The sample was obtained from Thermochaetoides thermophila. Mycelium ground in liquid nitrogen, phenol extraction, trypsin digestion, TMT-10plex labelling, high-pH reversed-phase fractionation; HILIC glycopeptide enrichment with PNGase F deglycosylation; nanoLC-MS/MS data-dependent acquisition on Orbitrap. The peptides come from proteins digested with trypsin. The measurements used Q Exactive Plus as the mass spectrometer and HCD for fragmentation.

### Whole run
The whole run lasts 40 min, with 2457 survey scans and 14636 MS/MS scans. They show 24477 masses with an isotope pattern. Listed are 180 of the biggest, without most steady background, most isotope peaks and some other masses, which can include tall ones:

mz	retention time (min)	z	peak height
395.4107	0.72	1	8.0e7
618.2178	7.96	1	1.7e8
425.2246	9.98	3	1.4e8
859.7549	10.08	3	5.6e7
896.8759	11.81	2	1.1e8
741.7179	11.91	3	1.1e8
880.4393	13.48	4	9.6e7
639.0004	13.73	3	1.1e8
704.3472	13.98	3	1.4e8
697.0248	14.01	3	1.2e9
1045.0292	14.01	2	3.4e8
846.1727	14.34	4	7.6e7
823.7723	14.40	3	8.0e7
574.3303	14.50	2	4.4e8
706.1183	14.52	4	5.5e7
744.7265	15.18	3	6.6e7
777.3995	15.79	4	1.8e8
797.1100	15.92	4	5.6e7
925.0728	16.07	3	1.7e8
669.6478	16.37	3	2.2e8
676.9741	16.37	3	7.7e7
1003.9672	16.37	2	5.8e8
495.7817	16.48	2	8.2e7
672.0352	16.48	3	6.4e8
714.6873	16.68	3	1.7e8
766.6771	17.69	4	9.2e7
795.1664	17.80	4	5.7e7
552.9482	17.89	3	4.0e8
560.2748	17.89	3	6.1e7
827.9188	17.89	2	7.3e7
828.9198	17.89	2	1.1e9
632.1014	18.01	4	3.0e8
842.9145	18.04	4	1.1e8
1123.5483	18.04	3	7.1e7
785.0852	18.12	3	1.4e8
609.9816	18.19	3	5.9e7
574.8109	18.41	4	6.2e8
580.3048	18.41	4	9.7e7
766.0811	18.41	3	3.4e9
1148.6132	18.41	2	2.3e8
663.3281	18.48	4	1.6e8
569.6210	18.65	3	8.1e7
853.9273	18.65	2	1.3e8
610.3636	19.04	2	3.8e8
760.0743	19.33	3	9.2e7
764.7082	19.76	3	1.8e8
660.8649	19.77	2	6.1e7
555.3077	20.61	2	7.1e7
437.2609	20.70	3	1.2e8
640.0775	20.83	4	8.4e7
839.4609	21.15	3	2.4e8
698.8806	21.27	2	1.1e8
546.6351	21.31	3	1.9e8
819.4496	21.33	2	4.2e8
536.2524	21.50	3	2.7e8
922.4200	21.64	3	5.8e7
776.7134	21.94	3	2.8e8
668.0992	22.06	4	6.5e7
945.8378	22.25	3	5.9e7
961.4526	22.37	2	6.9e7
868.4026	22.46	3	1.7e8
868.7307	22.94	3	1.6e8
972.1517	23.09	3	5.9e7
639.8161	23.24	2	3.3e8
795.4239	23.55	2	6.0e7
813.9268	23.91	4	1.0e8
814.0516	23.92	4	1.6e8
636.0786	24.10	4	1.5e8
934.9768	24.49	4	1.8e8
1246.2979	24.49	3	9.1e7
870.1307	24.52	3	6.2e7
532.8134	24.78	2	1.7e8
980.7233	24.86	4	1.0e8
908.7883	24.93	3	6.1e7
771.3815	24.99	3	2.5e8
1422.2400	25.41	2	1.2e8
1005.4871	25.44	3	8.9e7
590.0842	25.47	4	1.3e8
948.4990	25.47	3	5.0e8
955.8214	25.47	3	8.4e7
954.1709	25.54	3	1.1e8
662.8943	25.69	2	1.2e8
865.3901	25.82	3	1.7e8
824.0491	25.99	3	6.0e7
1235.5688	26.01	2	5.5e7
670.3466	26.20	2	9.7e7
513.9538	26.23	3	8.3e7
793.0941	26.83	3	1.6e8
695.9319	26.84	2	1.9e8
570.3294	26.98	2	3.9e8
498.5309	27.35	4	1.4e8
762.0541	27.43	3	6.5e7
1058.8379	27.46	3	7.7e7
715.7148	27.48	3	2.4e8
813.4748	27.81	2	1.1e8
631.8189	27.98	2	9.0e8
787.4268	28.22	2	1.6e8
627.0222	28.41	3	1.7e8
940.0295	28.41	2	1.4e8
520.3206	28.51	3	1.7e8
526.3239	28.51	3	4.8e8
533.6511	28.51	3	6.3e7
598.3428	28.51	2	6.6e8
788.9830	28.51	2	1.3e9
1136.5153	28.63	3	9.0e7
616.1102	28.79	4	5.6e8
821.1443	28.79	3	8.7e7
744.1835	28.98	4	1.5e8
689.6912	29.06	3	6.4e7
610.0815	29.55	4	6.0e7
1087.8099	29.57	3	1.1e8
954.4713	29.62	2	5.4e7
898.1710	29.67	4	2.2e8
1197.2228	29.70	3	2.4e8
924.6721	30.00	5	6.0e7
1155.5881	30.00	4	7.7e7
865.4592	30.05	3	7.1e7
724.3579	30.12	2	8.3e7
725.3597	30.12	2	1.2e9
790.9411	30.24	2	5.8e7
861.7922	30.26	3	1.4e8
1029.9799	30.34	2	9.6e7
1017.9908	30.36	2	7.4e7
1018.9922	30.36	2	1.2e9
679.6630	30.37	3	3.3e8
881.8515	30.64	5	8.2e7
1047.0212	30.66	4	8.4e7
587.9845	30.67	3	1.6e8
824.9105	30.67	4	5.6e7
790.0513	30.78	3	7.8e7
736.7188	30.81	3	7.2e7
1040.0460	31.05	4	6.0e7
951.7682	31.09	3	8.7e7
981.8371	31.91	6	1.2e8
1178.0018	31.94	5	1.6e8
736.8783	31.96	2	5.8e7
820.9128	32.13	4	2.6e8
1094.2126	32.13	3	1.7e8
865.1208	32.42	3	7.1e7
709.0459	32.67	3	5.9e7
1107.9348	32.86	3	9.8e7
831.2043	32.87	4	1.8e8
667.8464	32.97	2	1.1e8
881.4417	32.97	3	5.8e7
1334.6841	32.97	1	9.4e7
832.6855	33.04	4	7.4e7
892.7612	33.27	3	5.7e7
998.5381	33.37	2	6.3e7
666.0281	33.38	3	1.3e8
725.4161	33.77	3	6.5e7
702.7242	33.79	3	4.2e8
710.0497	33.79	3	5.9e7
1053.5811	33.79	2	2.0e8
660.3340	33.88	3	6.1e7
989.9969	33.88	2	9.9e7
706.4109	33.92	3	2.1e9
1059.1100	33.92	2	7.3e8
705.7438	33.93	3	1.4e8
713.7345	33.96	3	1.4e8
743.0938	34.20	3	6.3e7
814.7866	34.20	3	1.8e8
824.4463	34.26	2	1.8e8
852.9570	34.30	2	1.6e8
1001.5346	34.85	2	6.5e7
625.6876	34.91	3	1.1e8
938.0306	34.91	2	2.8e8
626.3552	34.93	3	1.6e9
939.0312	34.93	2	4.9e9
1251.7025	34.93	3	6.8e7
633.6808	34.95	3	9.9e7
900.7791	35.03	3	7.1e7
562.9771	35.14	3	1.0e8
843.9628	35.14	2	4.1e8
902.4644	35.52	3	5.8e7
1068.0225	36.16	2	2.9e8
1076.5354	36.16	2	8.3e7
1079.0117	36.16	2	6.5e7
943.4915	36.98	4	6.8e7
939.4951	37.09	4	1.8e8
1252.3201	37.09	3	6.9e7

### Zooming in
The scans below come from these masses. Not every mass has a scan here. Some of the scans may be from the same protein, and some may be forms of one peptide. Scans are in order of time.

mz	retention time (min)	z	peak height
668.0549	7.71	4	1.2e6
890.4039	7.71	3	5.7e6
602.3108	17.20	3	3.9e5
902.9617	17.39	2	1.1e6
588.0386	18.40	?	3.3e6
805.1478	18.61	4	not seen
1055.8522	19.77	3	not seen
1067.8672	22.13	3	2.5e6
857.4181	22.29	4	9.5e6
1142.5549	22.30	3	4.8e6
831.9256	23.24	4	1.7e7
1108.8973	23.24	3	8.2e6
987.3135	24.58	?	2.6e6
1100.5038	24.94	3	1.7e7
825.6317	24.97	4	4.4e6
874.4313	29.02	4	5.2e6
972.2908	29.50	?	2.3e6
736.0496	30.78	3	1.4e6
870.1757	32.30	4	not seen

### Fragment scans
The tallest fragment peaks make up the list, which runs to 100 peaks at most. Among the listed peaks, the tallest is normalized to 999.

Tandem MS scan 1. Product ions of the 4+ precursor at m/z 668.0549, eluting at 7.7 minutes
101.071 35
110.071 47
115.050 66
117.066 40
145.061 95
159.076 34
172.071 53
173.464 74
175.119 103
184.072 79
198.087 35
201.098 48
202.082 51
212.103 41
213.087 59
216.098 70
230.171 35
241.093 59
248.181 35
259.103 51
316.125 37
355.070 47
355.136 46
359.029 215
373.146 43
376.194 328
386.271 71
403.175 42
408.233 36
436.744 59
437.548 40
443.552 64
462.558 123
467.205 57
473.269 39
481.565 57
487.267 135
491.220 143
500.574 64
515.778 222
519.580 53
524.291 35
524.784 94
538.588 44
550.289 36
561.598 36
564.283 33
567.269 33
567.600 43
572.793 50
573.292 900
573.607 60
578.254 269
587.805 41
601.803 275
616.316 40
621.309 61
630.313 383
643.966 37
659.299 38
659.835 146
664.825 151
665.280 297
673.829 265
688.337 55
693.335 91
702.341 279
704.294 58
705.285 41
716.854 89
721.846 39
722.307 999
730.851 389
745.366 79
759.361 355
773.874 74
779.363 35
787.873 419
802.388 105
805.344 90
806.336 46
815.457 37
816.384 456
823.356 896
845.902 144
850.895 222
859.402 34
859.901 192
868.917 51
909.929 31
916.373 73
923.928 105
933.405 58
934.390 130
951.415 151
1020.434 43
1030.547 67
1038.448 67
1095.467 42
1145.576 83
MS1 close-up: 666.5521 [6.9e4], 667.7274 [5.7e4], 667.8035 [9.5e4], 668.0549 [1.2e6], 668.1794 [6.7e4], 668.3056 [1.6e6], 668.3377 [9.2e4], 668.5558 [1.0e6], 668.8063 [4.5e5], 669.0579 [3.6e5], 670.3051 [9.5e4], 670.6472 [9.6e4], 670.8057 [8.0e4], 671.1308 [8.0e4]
Call: (+229.16)-RPSSSAGTGN(+0.98)GGSGGGGGSQTGSSDSNR - confident
Peak assignments: 175.119 y1+, 376.194 y3+, 491.220 y4+, 578.254 y5+, 665.280 y6+, 722.307 y7+, 823.356 y8+, 951.415 y9+, 1038.448 y10+, 1095.467 y11+, 386.271 b1+, 815.457 b6+, 408.233 b6++, 436.744 b7++, 487.267 b8++, 1030.547 b9+, 515.778 b9++, 1145.576 b10+, 573.292 b10++, 601.803 b11++, 630.313 b12++, 673.829 b13++, 702.341 b14++, 730.851 b15++, 759.361 b16++, 787.873 b17++, 816.384 b18++, 859.901 b19++, 923.928 b20++, 704.294 y7-H2O+, 705.285 y7-NH3+, 805.344 y8-H2O+, 806.336 y8-NH3+, 403.175 y8-H2O++, 933.405 y9-H2O+, 934.390 y9-NH3+, 467.205 y9-H2O++, 1020.434 y10-H2O+, 564.283 b10-H2O++, 621.309 b12-H2O++, 664.825 b13-H2O++, 693.335 b14-H2O++, 721.846 b15-H2O++, 779.363 b17-NH3++, 850.895 b19-H2O++, 115.050 internal-GG, 117.066 internal-GS-CO, 145.061 internal-GS, 159.076 internal-SA, 172.071 internal-GGG, 184.072 internal-SN-H2O, 198.087 internal-SQ-H2O, 202.082 internal-SN, 216.098 internal-SQ, 259.103 internal-GGSG, 101.071 imm Q, 230.171 whole tag

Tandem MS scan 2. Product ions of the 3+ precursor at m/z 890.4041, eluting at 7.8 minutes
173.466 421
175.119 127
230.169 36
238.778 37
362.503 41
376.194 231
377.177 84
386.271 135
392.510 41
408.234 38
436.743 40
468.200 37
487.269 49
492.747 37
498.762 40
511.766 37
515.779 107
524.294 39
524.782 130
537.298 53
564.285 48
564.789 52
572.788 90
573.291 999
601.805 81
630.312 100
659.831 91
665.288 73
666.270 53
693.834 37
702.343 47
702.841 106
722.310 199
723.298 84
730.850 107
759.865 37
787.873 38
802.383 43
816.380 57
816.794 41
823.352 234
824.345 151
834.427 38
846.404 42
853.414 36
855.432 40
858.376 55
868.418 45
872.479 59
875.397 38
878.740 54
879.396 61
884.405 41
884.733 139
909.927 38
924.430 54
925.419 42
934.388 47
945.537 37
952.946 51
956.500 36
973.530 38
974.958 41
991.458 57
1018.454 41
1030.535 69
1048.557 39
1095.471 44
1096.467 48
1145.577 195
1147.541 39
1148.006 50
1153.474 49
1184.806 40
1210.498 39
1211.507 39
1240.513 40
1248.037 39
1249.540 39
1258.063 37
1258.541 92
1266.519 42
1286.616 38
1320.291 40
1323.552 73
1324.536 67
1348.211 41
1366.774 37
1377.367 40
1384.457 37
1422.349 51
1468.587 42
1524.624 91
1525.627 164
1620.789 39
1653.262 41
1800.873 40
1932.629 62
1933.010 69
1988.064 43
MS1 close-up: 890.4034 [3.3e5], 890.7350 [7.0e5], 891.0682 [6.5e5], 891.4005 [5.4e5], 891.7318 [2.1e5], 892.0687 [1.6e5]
The same neutral mass as scan 1, at another charge and at about the same time. Recurring here: scan 1's b17++, b18++, y1+, y3+, y6+, y7+, y8+ and y11+.
Call: (+229.16)-RPSSSAGTGN(+0.98)GGSGGGGGSQTGSSDSNR - confident
Peak assignments: 175.119 y1+, 376.194 y3+, 665.288 y6+, 722.310 y7+, 823.352 y8+, 1095.471 y11+, 1266.519 y14+, 1323.552 y15+, 1524.624 y18+, 386.271 b1+, 408.234 b6++, 872.479 b7+, 436.743 b7++, 973.530 b8+, 487.269 b8++, 1030.535 b9+, 515.779 b9++, 1145.577 b10+, 573.291 b10++, 601.805 b11++, 630.312 b12++, 702.343 b14++, 730.850 b15++, 787.873 b17++, 816.380 b18++, 1248.037 b27++, 934.388 y9-NH3+, 956.500 b8-NH3+, 564.285 b10-H2O++, 693.834 b14-NH3++, 945.537 a8+, 884.405 p-H2O+++, 884.733 p-NH3+++, 230.169 whole tag, 564.789 b10-H2O++ iso1, 1096.467 y11+ iso1, 1525.627 y18+ iso1

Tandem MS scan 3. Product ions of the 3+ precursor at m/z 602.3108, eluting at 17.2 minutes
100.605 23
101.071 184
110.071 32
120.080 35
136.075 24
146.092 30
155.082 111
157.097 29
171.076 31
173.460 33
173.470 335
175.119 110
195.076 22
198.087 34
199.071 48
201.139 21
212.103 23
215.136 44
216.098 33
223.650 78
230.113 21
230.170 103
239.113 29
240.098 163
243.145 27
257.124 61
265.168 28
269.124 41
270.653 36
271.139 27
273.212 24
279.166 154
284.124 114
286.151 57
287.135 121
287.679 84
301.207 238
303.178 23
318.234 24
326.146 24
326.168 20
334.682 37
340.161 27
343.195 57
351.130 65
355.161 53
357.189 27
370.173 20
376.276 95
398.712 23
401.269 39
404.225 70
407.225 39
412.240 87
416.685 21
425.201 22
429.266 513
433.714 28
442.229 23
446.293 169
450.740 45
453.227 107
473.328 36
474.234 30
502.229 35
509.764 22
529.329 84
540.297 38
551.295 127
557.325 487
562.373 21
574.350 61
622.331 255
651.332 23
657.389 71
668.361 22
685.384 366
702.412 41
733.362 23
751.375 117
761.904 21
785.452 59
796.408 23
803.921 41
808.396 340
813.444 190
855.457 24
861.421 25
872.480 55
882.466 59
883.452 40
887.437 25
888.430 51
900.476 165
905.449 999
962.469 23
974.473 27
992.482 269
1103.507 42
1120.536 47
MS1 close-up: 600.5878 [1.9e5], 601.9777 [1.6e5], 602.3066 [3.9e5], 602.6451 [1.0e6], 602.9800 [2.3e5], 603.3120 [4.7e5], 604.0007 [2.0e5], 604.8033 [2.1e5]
Call: (+229.16)-AQQQQSPGEAFTQR - confident
Peak assignments: 175.119 y1+, 303.178 y2+, 404.225 y3+, 551.295 y4+, 622.331 y5+, 751.375 y6+, 808.396 y7+, 905.449 y8+, 453.227 y8++, 992.482 y9+, 1120.536 y10+, 301.207 b1+, 429.266 b2+, 557.325 b3+, 685.384 b4+, 813.444 b5+, 900.476 b6+, 286.151 y2-NH3+, 733.362 y6-H2O+, 887.437 y8-H2O+, 888.430 y8-NH3+, 974.473 y9-H2O+, 1103.507 y10-NH3+, 412.240 b2-NH3+, 540.297 b3-NH3+, 668.361 b4-NH3+, 796.408 b5-NH3+, 882.466 b6-H2O+, 883.452 b6-NH3+, 273.212 a1+, 401.269 a2+, 529.329 a3+, 657.389 a4+, 785.452 a5+, 872.480 a6+, 155.082 internal-PG, 198.087 internal-QS-H2O, 212.103 internal-TQ-H2O, 216.098 internal-QS, 230.113 internal-TQ, 257.124 internal-QQ, 284.124 internal-PGE, 355.161 internal-PGEA, 370.173 internal-QSPG, 502.229 internal-PGEAF, 101.071 imm Q, 120.080 imm F, 230.170 whole tag

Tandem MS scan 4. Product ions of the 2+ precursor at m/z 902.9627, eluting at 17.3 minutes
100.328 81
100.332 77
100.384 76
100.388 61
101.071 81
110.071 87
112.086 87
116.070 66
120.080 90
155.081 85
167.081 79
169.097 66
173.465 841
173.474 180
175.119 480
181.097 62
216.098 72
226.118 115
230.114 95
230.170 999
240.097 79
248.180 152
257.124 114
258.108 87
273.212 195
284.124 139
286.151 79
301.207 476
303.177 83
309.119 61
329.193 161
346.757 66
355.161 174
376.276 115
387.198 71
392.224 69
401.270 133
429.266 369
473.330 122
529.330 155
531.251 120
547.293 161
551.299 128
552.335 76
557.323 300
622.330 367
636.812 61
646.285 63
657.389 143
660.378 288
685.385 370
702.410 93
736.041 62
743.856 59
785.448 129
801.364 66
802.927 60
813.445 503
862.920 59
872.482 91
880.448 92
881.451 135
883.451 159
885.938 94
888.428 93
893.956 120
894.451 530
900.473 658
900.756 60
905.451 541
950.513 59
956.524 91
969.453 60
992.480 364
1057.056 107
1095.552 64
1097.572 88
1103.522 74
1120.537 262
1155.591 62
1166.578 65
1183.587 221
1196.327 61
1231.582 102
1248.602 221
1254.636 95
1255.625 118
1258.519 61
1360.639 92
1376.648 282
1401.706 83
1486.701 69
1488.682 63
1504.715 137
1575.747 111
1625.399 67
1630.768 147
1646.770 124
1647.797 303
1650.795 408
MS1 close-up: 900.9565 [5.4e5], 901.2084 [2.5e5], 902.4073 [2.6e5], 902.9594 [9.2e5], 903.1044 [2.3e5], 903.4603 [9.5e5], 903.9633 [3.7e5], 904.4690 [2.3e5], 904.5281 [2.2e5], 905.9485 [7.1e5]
Same neutral mass as scan 3, in a different charge state and at about the same time. Recurring here: that scan's b6+, y1+, y2+, y4+, y5+, y8+, y9+ and y10+.
Call: (+229.16)-AQQQQSPGEAFTQR - confident
Peak assignments: 175.119 y1+, 303.177 y2+, 551.299 y4+, 622.330 y5+, 905.451 y8+, 992.480 y9+, 1120.537 y10+, 1248.602 y11+, 1376.648 y12+, 1504.715 y13+, 301.207 b1+, 429.266 b2+, 557.323 b3+, 685.385 b4+, 813.445 b5+, 900.473 b6+, 1183.587 b9+, 1254.636 b10+, 1401.706 b11+, 286.151 y2-NH3+, 387.198 y3-NH3+, 888.428 y8-NH3+, 1103.522 y10-NH3+, 1231.582 y11-NH3+, 1486.701 y13-H2O+, 743.856 y13-H2O++, 883.451 b6-NH3+, 1166.578 b9-NH3+, 273.212 a1+, 401.270 a2+, 529.330 a3+, 657.389 a4+, 785.448 a5+, 872.482 a6+, 1155.591 a9+, 893.956 p-H2O++, 894.451 p-NH3++, 155.081 internal-PG, 216.098 internal-QS, 230.114 internal-TQ, 240.097 internal-GEA-H2O, 257.124 internal-QQ, 258.108 internal-GEA, 284.124 internal-PGE, 355.161 internal-PGEA, 101.071 imm Q, 112.086 imm R-NH3, 120.080 imm F, 230.170 whole tag

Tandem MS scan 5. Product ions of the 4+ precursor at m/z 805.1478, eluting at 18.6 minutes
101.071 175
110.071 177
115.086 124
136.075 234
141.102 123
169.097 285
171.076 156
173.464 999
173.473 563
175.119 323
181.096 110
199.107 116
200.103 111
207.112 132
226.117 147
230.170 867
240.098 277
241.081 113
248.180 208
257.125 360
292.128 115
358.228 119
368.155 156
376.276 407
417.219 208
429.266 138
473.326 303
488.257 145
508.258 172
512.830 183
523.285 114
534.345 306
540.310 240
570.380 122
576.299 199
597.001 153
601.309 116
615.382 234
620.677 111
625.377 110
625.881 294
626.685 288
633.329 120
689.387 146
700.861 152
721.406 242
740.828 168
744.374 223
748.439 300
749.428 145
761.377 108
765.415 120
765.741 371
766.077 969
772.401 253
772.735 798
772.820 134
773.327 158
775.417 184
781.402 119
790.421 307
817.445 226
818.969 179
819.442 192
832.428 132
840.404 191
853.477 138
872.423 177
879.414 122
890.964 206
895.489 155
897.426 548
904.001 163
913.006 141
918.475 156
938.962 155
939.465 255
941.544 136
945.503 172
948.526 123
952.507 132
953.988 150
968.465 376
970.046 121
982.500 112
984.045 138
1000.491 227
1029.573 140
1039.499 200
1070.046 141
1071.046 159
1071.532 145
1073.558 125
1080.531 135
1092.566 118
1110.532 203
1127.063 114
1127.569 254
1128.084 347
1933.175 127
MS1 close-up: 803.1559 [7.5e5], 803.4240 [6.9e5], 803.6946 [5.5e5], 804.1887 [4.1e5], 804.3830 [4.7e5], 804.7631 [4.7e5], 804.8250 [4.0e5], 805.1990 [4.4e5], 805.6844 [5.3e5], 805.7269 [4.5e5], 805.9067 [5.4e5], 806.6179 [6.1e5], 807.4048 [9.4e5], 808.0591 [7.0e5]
Call: (+229.16)-QAM(+15.99)LQQQQQAYQAAQQQQQQQAGGQR - probable
Peak assignments: 175.119 y1+, 417.219 y4+, 488.257 y5+, 744.374 y7+, 872.423 y8+, 1000.491 y9+, 358.228 b1+, 429.266 b2+, 576.299 b3+, 689.387 b4+, 817.445 b5+, 945.503 b6+, 1073.558 b7+, 101.071 imm Q, 136.075 imm Y, 230.170 whole tag

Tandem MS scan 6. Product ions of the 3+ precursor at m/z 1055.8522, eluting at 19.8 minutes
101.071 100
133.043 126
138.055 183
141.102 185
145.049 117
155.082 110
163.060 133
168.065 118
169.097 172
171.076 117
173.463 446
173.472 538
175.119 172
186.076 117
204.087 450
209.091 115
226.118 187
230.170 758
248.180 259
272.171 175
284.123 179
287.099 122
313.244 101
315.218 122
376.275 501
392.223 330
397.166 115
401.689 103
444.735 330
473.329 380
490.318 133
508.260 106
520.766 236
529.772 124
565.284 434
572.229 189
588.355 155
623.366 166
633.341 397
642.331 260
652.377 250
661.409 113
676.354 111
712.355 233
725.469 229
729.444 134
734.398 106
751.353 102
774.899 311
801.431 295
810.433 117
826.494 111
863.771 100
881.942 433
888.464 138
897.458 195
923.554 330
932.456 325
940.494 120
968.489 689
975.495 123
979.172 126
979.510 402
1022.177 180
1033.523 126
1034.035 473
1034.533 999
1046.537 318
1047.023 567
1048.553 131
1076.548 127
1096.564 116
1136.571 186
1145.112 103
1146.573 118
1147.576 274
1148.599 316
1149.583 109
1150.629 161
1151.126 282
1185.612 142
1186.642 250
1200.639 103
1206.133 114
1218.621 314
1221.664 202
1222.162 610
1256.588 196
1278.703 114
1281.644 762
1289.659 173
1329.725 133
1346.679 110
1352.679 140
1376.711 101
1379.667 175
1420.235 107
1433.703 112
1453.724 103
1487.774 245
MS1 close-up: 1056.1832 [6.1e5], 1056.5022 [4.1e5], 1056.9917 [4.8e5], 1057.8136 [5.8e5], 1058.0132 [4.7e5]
Call: (+229.16)-EQPQQQQC(+57.02)PPNMQYQQPPQQPK(+229.16) - probable
Peak assignments: 376.275 y1+, 473.329 y2+, 729.444 y4+, 826.494 y5+, 923.554 y6+, 801.431 y11++, 968.489 b6+, 1096.564 b7+, 1256.588 b8+, 101.071 imm Q, 133.043 imm C(cam), 230.170 whole tag

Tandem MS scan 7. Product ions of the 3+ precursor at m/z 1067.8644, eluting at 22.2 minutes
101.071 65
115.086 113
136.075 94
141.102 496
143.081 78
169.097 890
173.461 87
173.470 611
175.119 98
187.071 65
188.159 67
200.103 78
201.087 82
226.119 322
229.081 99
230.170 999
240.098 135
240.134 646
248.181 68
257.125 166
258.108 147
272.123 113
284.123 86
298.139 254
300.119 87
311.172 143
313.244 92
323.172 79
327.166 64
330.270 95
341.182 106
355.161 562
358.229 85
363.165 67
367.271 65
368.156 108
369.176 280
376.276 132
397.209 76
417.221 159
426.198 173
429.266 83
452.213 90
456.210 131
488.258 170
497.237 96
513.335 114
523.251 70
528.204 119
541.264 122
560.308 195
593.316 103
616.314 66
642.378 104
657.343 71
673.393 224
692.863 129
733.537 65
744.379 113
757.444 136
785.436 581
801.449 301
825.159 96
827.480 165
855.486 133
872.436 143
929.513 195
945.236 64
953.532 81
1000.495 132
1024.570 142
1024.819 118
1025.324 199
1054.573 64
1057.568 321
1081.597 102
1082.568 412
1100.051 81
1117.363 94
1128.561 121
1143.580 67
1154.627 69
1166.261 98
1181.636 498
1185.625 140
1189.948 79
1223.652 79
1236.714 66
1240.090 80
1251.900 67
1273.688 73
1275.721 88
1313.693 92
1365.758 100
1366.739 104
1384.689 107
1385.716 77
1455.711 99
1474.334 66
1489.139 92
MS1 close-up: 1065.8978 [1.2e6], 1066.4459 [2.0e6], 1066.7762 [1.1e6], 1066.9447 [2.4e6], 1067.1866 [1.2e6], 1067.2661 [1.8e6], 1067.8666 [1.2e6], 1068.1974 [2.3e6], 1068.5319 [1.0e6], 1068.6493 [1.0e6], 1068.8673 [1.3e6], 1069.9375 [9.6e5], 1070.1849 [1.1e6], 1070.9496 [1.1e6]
Relative to scan 5, this peptide measures about 15.99 Da lighter. The peaks in common include that scan's b1+, b2+, y1+, y4+, y5+, y7+, y8+ and y9+. Shifted by that mass: scan 5's b3+ to 560.308, b4+ to 673.393, b5+ to 801.449, b6+ to 929.513, b7+ to 1057.568.
Call: (+229.16)-QAMLQQQQQAYQAAQQQQQQQAGGQR - confident
Peak assignments: 175.119 y1+, 417.221 y4+, 488.258 y5+, 616.314 y6+, 744.379 y7+, 872.436 y8+, 1000.495 y9+, 1128.561 y10+, 1384.689 y12+, 1455.711 y13+, 358.229 b1+, 429.266 b2+, 560.308 b3+, 673.393 b4+, 801.449 b5+, 929.513 b6+, 1057.568 b7+, 1185.625 b8+, 1313.693 b9+, 101.071 imm Q, 136.075 imm Y, 230.170 whole tag

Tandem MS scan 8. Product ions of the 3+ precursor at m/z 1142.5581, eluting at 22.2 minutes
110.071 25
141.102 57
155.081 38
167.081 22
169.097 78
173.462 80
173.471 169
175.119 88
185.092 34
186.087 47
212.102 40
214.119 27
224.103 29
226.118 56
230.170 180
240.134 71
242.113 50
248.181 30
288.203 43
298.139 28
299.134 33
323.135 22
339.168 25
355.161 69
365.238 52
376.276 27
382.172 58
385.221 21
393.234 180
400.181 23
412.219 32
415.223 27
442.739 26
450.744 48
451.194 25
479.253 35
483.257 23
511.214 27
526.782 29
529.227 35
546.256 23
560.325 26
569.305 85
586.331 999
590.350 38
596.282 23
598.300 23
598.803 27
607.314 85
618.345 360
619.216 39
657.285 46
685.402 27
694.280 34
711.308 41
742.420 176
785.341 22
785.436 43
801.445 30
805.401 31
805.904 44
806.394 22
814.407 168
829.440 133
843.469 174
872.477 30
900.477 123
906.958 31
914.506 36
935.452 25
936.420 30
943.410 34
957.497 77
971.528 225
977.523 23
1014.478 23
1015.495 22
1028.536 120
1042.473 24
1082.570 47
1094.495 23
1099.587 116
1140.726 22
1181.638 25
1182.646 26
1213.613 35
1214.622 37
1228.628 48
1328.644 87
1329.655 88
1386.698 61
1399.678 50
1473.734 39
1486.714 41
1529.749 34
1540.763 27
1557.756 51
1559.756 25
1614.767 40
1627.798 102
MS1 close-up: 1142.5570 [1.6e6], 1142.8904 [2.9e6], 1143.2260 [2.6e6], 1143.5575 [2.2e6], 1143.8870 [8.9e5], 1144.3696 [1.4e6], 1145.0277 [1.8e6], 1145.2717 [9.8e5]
Call: (+229.16)-YPQPNAGANADASAGPSPGSGTEQGATGVPSNLR - confident
Peak assignments: 175.119 y1+, 288.203 y2+, 586.331 y5+, 685.402 y6+, 742.420 y7+, 843.469 y8+, 914.506 y9+, 971.528 y10+, 1099.587 y11+, 1228.628 y12+, 1386.698 y14+, 1473.734 y15+, 1627.798 y17+, 814.407 y17++, 393.234 b1+, 618.345 b3+, 829.440 b5+, 900.477 b6+, 957.497 b7+, 1028.536 b8+, 1213.613 b10+, 1328.644 b11+, 1399.678 b12+, 1486.714 b13+, 1557.756 b14+, 1614.767 b15+, 385.221 y3-NH3+, 569.305 y5-NH3+, 805.401 y17-H2O++, 365.238 a1+, 590.350 a3+, 801.445 a5+, 872.477 a6+, 1529.749 a14+, 155.081 internal-GP, 167.081 internal-PS-H2O, 185.092 internal-PS, 186.087 internal-NA, 212.102 internal-PN, 224.103 internal-GPS-H2O, 226.118 internal-PQ, 242.113 internal-GPS, 299.134 internal-PSN, 339.168 internal-GPSP, 400.181 internal-PGSGT, 412.219 internal-PSNL, 529.227 internal-PGSGTE, 230.170 whole tag, 805.904 y17-H2O++ iso1, 1214.622 b10+ iso1, 1329.655 b11+ iso1

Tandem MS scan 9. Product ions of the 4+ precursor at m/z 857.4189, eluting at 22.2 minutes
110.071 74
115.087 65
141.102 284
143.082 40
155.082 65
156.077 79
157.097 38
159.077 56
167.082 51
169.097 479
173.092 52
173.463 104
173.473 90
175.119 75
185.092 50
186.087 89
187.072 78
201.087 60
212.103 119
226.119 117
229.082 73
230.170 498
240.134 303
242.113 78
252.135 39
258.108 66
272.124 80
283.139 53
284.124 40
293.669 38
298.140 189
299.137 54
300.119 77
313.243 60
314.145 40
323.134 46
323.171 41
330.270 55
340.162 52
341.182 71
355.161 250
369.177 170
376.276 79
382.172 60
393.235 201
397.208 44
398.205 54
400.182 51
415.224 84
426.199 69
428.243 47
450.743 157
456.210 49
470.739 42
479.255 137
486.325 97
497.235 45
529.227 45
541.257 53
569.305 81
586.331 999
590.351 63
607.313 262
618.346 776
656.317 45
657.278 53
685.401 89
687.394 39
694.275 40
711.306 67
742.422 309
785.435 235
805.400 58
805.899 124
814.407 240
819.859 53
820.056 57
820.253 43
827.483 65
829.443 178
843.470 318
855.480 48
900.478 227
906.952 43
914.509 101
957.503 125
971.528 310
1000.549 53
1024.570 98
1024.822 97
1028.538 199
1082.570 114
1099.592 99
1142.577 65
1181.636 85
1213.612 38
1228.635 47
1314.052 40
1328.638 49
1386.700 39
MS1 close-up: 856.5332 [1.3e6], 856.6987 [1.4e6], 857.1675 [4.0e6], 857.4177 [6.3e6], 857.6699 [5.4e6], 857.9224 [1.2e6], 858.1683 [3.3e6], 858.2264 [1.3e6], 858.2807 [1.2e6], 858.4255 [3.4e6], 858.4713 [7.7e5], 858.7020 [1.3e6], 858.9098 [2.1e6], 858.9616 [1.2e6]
Call: (+229.16)-YPQPNAGANADASAGPSPGSGTEQGATGVPSNLR isolated at M+1 - confident
Peak assignments: 175.119 y1+, 586.331 y5+, 293.669 y5++, 685.401 y6+, 742.422 y7+, 843.470 y8+, 914.509 y9+, 971.528 y10+, 1099.592 y11+, 1228.635 y12+, 1386.700 y14+, 814.407 y17++, 393.235 b1+, 618.346 b3+, 829.443 b5+, 900.478 b6+, 957.503 b7+, 1028.538 b8+, 1142.577 b9+, 1213.612 b10+, 1328.638 b11+, 569.305 y5-NH3+, 1082.570 y11-NH3+, 805.400 y17-H2O++, 805.899 y17-NH3++, 590.351 a3+, 1000.549 a8+, 155.082 internal-GP, 157.097 internal-GV, 159.077 internal-AS, 167.082 internal-PS-H2O, 173.092 internal-AT, 185.092 internal-PS, 186.087 internal-NA, 187.072 internal-AD, 212.103 internal-PN, 226.119 internal-PQ, 242.113 internal-GPS, 258.108 internal-EQ, 283.139 internal-PNA, 299.137 internal-PSN, 314.145 internal-NAGA, 323.171 internal-PQP, 340.162 internal-QPN, 341.182 internal-GVPS, 398.205 internal-VPSN, 400.182 internal-PGSGT, 426.199 internal-PSPGS, 529.227 internal-PGSGTE, 230.170 whole tag

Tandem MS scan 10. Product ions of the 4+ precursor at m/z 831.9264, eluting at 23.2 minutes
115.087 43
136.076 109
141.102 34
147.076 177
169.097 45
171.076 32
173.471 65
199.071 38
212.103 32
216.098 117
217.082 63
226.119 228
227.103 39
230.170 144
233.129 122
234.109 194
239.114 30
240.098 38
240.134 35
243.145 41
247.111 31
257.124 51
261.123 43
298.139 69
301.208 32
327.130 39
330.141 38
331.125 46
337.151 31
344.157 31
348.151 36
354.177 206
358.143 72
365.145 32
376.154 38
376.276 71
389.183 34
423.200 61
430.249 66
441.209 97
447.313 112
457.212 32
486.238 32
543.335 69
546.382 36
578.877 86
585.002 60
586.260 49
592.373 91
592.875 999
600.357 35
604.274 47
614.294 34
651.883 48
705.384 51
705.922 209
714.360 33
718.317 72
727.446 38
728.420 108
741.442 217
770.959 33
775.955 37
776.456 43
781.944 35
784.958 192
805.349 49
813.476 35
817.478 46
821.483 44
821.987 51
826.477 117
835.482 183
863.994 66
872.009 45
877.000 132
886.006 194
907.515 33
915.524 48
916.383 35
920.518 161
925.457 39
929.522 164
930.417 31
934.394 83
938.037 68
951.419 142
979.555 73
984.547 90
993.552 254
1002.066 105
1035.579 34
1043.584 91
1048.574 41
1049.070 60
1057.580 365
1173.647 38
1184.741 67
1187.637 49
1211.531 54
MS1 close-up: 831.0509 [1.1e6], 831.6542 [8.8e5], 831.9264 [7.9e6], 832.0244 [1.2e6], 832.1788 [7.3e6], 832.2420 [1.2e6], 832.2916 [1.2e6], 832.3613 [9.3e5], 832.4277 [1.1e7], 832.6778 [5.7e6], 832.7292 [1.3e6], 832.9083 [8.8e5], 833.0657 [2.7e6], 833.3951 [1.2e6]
Call: (+229.16)-AELGQVK(+229.16)PEASTTSQQPYPQQSYNSQ - confident
Peak assignments: 147.076 y1+, 234.109 y2+, 348.151 y3+, 951.419 y8+, 1211.531 y10+, 301.208 b1+, 430.249 b2+, 543.335 b3+, 600.357 b4+, 728.420 b5+, 1184.741 b7+, 592.875 b7++, 705.922 b9++, 741.442 b10++, 784.958 b11++, 835.482 b12++, 886.006 b13++, 929.522 b14++, 993.552 b15++, 1057.580 b16++, 1187.637 b18++, 216.098 y2-H2O+, 217.082 y2-NH3+, 330.141 y3-H2O+, 331.125 y3-NH3+, 934.394 y8-NH3+, 775.955 b11-H2O++, 826.477 b12-H2O++, 877.000 b13-H2O++, 920.518 b14-H2O++, 984.547 b15-H2O++, 1048.574 b16-H2O++, 1049.070 b16-NH3++, 226.119 internal-QP, 227.103 internal-PE, 233.129 internal-PY-CO, 257.124 internal-QQ, 261.123 internal-PY, 298.139 internal-PEA, 344.157 internal-SQQ, 354.177 internal-QQP, 365.145 internal-SYN, 389.183 internal-QPY, 441.209 internal-SQQP, 486.238 internal-QPYP, 604.274 internal-PQQSY, 614.294 internal-PYPQQ, 718.317 internal-PQQSYN, 136.076 imm Y, 230.170 whole tag, 776.456 b11-H2O++ iso1

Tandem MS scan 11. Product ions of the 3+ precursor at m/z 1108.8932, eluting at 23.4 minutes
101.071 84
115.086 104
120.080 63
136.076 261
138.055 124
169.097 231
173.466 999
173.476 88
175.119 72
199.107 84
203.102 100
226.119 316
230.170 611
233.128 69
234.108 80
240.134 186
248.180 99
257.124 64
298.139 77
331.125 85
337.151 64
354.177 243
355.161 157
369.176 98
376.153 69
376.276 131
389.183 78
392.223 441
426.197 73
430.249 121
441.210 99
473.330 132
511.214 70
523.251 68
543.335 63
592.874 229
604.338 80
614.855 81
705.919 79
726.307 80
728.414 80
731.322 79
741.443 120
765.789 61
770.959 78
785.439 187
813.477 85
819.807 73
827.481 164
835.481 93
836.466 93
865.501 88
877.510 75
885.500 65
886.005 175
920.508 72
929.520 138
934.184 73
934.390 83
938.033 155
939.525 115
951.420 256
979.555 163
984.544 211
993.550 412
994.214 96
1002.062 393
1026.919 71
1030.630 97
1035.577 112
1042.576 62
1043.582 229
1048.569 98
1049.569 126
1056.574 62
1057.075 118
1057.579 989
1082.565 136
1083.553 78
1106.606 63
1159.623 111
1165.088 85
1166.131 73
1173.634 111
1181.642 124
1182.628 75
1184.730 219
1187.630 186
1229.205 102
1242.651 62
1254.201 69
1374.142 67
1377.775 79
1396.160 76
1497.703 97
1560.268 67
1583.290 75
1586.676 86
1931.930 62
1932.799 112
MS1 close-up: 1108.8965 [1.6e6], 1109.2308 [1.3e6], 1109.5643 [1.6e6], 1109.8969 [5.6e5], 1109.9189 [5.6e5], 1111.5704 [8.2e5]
Same neutral mass as scan 10, in a different charge state and at about the same time. Recurring here: that scan's b12++, b13++, b14++, b15++, b16++, b18++, y2+ and y8+.
Call: (+229.16)-AELGQVK(+229.16)PEASTTSQQPYPQQSYNSQ - confident
Peak assignments: 234.108 y2+, 511.214 y4+, 726.307 y6+, 951.420 y8+, 430.249 b2+, 543.335 b3+, 728.414 b5+, 827.481 b6+, 1184.730 b7+, 592.874 b7++, 705.919 b9++, 741.443 b10++, 835.481 b12++, 886.005 b13++, 929.520 b14++, 993.550 b15++, 1057.579 b16++, 1187.630 b18++, 331.125 y3-NH3+, 934.390 y8-NH3+, 920.508 b14-H2O++, 984.544 b15-H2O++, 1048.569 b16-H2O++, 298.139 internal-PEA, 354.177 internal-QQP, 389.183 internal-QPY, 441.210 internal-SQQP, 101.071 imm Q, 136.076 imm Y, 230.170 whole tag

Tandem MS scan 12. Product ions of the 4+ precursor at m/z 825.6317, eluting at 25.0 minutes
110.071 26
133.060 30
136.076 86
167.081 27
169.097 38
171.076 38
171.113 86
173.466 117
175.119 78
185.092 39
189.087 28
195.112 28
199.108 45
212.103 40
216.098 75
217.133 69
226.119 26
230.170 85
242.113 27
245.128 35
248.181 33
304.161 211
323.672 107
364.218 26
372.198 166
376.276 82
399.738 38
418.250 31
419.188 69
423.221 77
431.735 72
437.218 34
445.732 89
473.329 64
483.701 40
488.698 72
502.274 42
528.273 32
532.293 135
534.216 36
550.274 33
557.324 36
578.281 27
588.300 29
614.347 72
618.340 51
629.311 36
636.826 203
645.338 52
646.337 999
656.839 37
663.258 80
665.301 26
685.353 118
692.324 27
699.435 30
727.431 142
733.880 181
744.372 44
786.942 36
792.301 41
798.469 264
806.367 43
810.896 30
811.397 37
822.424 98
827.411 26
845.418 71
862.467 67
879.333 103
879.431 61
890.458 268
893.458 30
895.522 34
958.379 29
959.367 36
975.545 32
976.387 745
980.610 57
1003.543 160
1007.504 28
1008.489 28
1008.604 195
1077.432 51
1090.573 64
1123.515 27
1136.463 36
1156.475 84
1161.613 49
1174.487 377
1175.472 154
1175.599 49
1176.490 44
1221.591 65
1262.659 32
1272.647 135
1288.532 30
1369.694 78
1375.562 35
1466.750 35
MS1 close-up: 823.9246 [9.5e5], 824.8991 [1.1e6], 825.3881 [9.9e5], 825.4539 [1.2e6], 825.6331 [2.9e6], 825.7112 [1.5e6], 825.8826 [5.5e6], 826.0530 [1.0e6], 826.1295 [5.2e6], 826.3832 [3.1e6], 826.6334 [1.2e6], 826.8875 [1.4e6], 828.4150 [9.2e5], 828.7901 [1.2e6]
Call: (+229.16)-TSNNPFLSATNTGTTSTSNPTPSEEDDER - confident
Peak assignments: 175.119 y1+, 304.161 y2+, 419.188 y3+, 534.216 y4+, 663.258 y5+, 792.301 y6+, 879.333 y7+, 976.387 y8+, 488.698 y8++, 1077.432 y9+, 1174.487 y10+, 1288.532 y11+, 1375.562 y12+, 418.250 b2+, 532.293 b3+, 646.337 b4+, 890.458 b6+, 1003.543 b7+, 1090.573 b8+, 1161.613 b9+, 1262.659 b10+, 958.379 y8-H2O+, 959.367 y8-NH3+, 1156.475 y10-H2O+, 629.311 b4-NH3+, 618.340 a4+, 862.467 a6+, 975.545 a7+, 167.081 internal-PS-H2O, 171.076 internal-TS-H2O, 171.113 internal-PT-CO, 185.092 internal-PS, 189.087 internal-TS, 199.108 internal-PT, 212.103 internal-NP, 216.098 internal-TN, 217.133 internal-PF-CO, 245.128 internal-PF, 230.170 whole tag

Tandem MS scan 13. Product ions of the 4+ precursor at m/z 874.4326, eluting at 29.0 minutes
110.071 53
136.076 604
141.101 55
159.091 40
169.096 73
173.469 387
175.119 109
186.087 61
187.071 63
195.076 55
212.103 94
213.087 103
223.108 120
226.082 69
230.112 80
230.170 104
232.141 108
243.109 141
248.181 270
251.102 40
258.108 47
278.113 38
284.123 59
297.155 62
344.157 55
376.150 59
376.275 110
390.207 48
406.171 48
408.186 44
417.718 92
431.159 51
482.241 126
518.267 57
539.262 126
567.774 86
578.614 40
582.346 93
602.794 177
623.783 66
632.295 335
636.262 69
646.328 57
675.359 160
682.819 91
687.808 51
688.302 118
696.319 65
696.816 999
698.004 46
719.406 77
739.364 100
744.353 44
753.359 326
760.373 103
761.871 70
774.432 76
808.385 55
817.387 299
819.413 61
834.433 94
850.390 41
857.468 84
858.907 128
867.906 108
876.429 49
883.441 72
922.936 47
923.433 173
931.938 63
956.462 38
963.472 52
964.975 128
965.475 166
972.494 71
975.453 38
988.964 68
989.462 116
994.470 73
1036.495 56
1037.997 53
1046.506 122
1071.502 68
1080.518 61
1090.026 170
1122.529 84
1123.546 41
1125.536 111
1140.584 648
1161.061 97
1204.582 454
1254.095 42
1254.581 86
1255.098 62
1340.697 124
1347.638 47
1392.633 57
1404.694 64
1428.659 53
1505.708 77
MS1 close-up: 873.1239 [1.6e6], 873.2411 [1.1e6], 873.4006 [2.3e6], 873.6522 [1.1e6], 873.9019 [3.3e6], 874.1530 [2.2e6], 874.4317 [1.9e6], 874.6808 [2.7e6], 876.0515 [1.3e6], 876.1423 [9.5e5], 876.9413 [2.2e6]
Call: (+229.16)-GPPTHDENGEEIQTQNISIPADM(+15.99)VGC(+57.02)IIGR isolated at M+1 - probable
Peak assignments: 175.119 y1+, 232.141 y2+, 675.359 y6+, 774.432 y7+, 1036.495 y9+, 1204.582 y11+, 602.794 y11++, 1404.694 y13+, 582.346 b4+, 719.406 b5+, 834.433 b6+, 417.718 b6++, 963.472 b7+, 482.241 b7++, 539.262 b8++, 567.774 b9++, 632.295 b10++, 1392.633 b11+, 696.816 b11++, 1505.708 b12+, 753.359 b12++, 817.387 b13++, 867.906 b14++, 931.938 b15++, 988.964 b16++, 857.468 y8-CH4SO+, 972.494 y9-CH4SO+, 1140.584 y11-CH4SO+, 1340.697 y13-CH4SO+, 623.783 b10-NH3++, 687.808 b11-H2O++, 688.302 b11-NH3++, 744.353 b12-H2O++, 808.385 b13-H2O++, 858.907 b14-H2O++, 922.936 b15-H2O++, 923.433 b15-NH3++, 1080.518 b18-NH3++, 141.101 internal-PA-CO, 169.096 internal-PA, 187.071 internal-GE, 212.103 internal-QT-H2O, 230.112 internal-QT, 243.109 internal-QN, 284.123 internal-PAD, 344.157 internal-TQN, 431.159 internal-PADM(+15.99), 110.071 imm H, 230.170 whole tag, 989.462 b16++ iso1

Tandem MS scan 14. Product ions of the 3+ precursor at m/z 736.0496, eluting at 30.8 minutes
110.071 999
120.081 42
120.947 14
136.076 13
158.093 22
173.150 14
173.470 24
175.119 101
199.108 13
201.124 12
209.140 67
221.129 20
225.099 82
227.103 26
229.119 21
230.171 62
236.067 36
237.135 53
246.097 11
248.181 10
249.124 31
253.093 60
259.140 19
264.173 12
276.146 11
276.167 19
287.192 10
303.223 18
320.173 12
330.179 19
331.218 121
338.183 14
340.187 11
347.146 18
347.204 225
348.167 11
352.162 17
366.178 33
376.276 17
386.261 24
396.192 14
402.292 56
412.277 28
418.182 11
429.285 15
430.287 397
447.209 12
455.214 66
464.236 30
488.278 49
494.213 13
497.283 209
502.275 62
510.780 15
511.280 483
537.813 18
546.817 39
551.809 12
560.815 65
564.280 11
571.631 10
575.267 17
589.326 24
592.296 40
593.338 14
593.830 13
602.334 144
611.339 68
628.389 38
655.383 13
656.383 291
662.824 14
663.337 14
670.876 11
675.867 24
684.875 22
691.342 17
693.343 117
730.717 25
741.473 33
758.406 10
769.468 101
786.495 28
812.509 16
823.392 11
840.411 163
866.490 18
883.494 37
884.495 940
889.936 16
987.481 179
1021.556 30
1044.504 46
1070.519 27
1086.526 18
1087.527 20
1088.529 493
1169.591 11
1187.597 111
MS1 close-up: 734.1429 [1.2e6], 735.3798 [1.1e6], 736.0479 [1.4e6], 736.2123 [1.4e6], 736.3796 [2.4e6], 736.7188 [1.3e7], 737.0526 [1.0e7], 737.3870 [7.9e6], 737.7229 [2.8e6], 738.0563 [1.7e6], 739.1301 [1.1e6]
Call: (+229.16)-TVPELDHVTFFTQN(+0.98)ATR - probable; or (+229.16)-TVPELDHVTFFTQ(+0.98)NATR - unlikely
These differ only in where the modification sits.
Peak assignments (best match): 175.119 y1+, 276.167 y2+, 347.204 y3+, 691.342 y6+, 1086.526 y9+, 840.411 y14++, 331.218 b1+, 430.287 b2+, 656.383 b4+, 769.468 b5+, 884.495 b6+, 1021.556 b7+, 511.280 b7++, 560.815 b8++, 611.339 b9++, 684.875 b10++, 758.406 b11++, 158.093 y1-NH3+, 259.140 y2-NH3+, 330.179 y3-NH3+, 412.277 b2-H2O+, 866.490 b6-H2O+, 502.275 b7-H2O++, 551.809 b8-H2O++, 602.334 b9-H2O++, 675.867 b10-H2O++, 303.223 a1+, 402.292 a2+, 628.389 a4+, 741.473 a5+, 199.108 internal-PE-CO, 201.124 internal-VT, 209.140 internal-HV-CO, 221.129 internal-TF-CO, 225.099 internal-DH-CO, 227.103 internal-PE, 229.119 internal-LD, 237.135 internal-HV, 249.124 internal-TF, 253.093 internal-DH, 320.173 internal-HVT-H2O, 338.183 internal-HVT, 340.187 internal-PEL, 352.162 internal-DHV, 366.178 internal-LDH, 396.192 internal-TFF, 455.214 internal-PELD, 110.071 imm H, 120.081 imm F, 230.171 whole tag, 1087.527 y9+ iso1

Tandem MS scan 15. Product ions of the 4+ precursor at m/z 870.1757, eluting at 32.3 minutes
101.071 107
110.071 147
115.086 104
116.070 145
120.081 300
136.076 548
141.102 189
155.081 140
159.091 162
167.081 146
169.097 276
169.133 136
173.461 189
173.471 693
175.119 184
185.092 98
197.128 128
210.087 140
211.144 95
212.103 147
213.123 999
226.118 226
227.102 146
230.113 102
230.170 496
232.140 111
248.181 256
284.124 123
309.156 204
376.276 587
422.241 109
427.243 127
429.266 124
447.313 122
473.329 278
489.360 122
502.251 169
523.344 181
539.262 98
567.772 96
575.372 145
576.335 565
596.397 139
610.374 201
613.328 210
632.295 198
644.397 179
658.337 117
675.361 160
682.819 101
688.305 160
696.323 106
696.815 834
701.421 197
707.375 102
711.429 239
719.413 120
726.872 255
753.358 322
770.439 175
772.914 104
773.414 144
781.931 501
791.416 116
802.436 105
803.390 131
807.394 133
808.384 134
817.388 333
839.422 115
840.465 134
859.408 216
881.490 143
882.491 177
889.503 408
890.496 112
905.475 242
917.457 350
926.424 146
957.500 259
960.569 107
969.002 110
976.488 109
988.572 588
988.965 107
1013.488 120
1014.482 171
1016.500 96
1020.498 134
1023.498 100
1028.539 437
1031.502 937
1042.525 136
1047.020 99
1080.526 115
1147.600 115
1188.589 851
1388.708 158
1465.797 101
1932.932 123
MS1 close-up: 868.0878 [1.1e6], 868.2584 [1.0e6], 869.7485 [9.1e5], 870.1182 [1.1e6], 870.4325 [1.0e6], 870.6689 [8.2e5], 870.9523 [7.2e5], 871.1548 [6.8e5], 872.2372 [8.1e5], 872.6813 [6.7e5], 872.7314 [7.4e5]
Call: (+229.16)-GPPTHDENGEEIQTQNISIPADMVGC(+57.02)IIGR - probable
Peak assignments: 175.119 y1+, 232.140 y2+, 675.361 y6+, 905.475 y8+, 1020.498 y9+, 1188.589 y11+, 1388.708 y13+, 539.262 b8++, 567.772 b9++, 632.295 b10++, 696.815 b11++, 753.358 b12++, 817.388 b13++, 988.965 b16++, 658.337 y6-NH3+, 688.305 b11-NH3++, 808.384 b13-H2O++, 284.124 internal-PAD, 101.071 imm Q, 110.071 imm H, 230.170 whole tag

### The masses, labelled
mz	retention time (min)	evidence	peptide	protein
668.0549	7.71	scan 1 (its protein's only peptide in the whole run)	(+229.16)-RPSSSAGTGN(+0.98)GGSGGGGGSQTGSSDSNR	Peptidase A1 domain-containing protein (G0S3I8) (rests on one peptide)
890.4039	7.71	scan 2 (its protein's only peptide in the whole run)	(+229.16)-RPSSSAGTGN(+0.98)GGSGGGGGSQTGSSDSNR	Peptidase A1 domain-containing protein (G0S3I8) (rests on one peptide)
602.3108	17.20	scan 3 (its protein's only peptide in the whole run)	(+229.16)-AQQQQSPGEAFTQR	ENTH domain-containing protein (G0SAK2) (rests on one peptide)
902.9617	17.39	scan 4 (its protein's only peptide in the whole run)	(+229.16)-AQQQQSPGEAFTQR	ENTH domain-containing protein (G0SAK2) (rests on one peptide)
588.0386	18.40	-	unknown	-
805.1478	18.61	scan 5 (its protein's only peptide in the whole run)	(+229.16)-QAM(+15.99)LQQQQQAYQAAQQQQQQQAGGQR	F-box domain-containing protein (G0S361) (rests on one peptide)
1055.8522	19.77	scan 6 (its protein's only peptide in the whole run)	(+229.16)-EQPQQQQC(+57.02)PPNMQYQQPPQQPK(+229.16)	[histone H3]-trimethyl-L-lysine(9) demethylase (G0RZ57) (rests on one peptide)
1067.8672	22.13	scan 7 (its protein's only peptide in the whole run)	(+229.16)-QAMLQQQQQAYQAAQQQQQQQAGGQR	F-box domain-containing protein (G0S361) (rests on one peptide)
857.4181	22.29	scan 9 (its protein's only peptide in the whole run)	(+229.16)-YPQPNAGANADASAGPSPGSGTEQGATGVPSNLR isolated at M+1	Zn(2)-C6 fungal-type domain-containing protein (G0S4M6) (rests on one peptide)
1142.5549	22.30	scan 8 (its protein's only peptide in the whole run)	(+229.16)-YPQPNAGANADASAGPSPGSGTEQGATGVPSNLR	Zn(2)-C6 fungal-type domain-containing protein (G0S4M6) (rests on one peptide)
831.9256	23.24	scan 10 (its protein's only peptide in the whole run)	(+229.16)-AELGQVK(+229.16)PEASTTSQQPYPQQSYNSQ	MARVEL domain-containing protein (G0S864) (rests on one peptide)
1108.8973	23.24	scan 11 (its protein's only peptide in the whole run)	(+229.16)-AELGQVK(+229.16)PEASTTSQQPYPQQSYNSQ	MARVEL domain-containing protein (G0S864) (rests on one peptide)
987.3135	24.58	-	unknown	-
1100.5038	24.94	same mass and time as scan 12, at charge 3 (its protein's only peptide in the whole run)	(+229.16)-TSNNPFLSATNTGTTSTSNPTPSEEDDER	WW domain-containing protein (G0S036) (rests on one peptide)
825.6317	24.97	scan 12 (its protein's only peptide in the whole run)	(+229.16)-TSNNPFLSATNTGTTSTSNPTPSEEDDER	WW domain-containing protein (G0S036) (rests on one peptide)
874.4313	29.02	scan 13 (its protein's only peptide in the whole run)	(+229.16)-GPPTHDENGEEIQTQNISIPADM(+15.99)VGC(+57.02)IIGR isolated at M+1	K Homology domain-containing protein (G0S5Z9) (rests on one peptide)
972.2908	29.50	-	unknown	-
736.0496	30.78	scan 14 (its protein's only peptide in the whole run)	(+229.16)-TVPELDHVTFFTQN(+0.98)ATR (site uncertain)	Peptidase A1 domain-containing protein (G0S3I8) (rests on one peptide)
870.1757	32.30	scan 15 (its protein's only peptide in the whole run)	(+229.16)-GPPTHDENGEEIQTQNISIPADMVGC(+57.02)IIGR	K Homology domain-containing protein (G0S5Z9) (rests on one peptide)

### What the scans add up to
- Scans 1, 2 and 14: 2 peptides of Peptidase A1 domain-containing protein (CTHT_0021410, G0S3I8, Chaetomium thermophilum). These scans cover residues 93-109 and 476-503 of its 529 residues.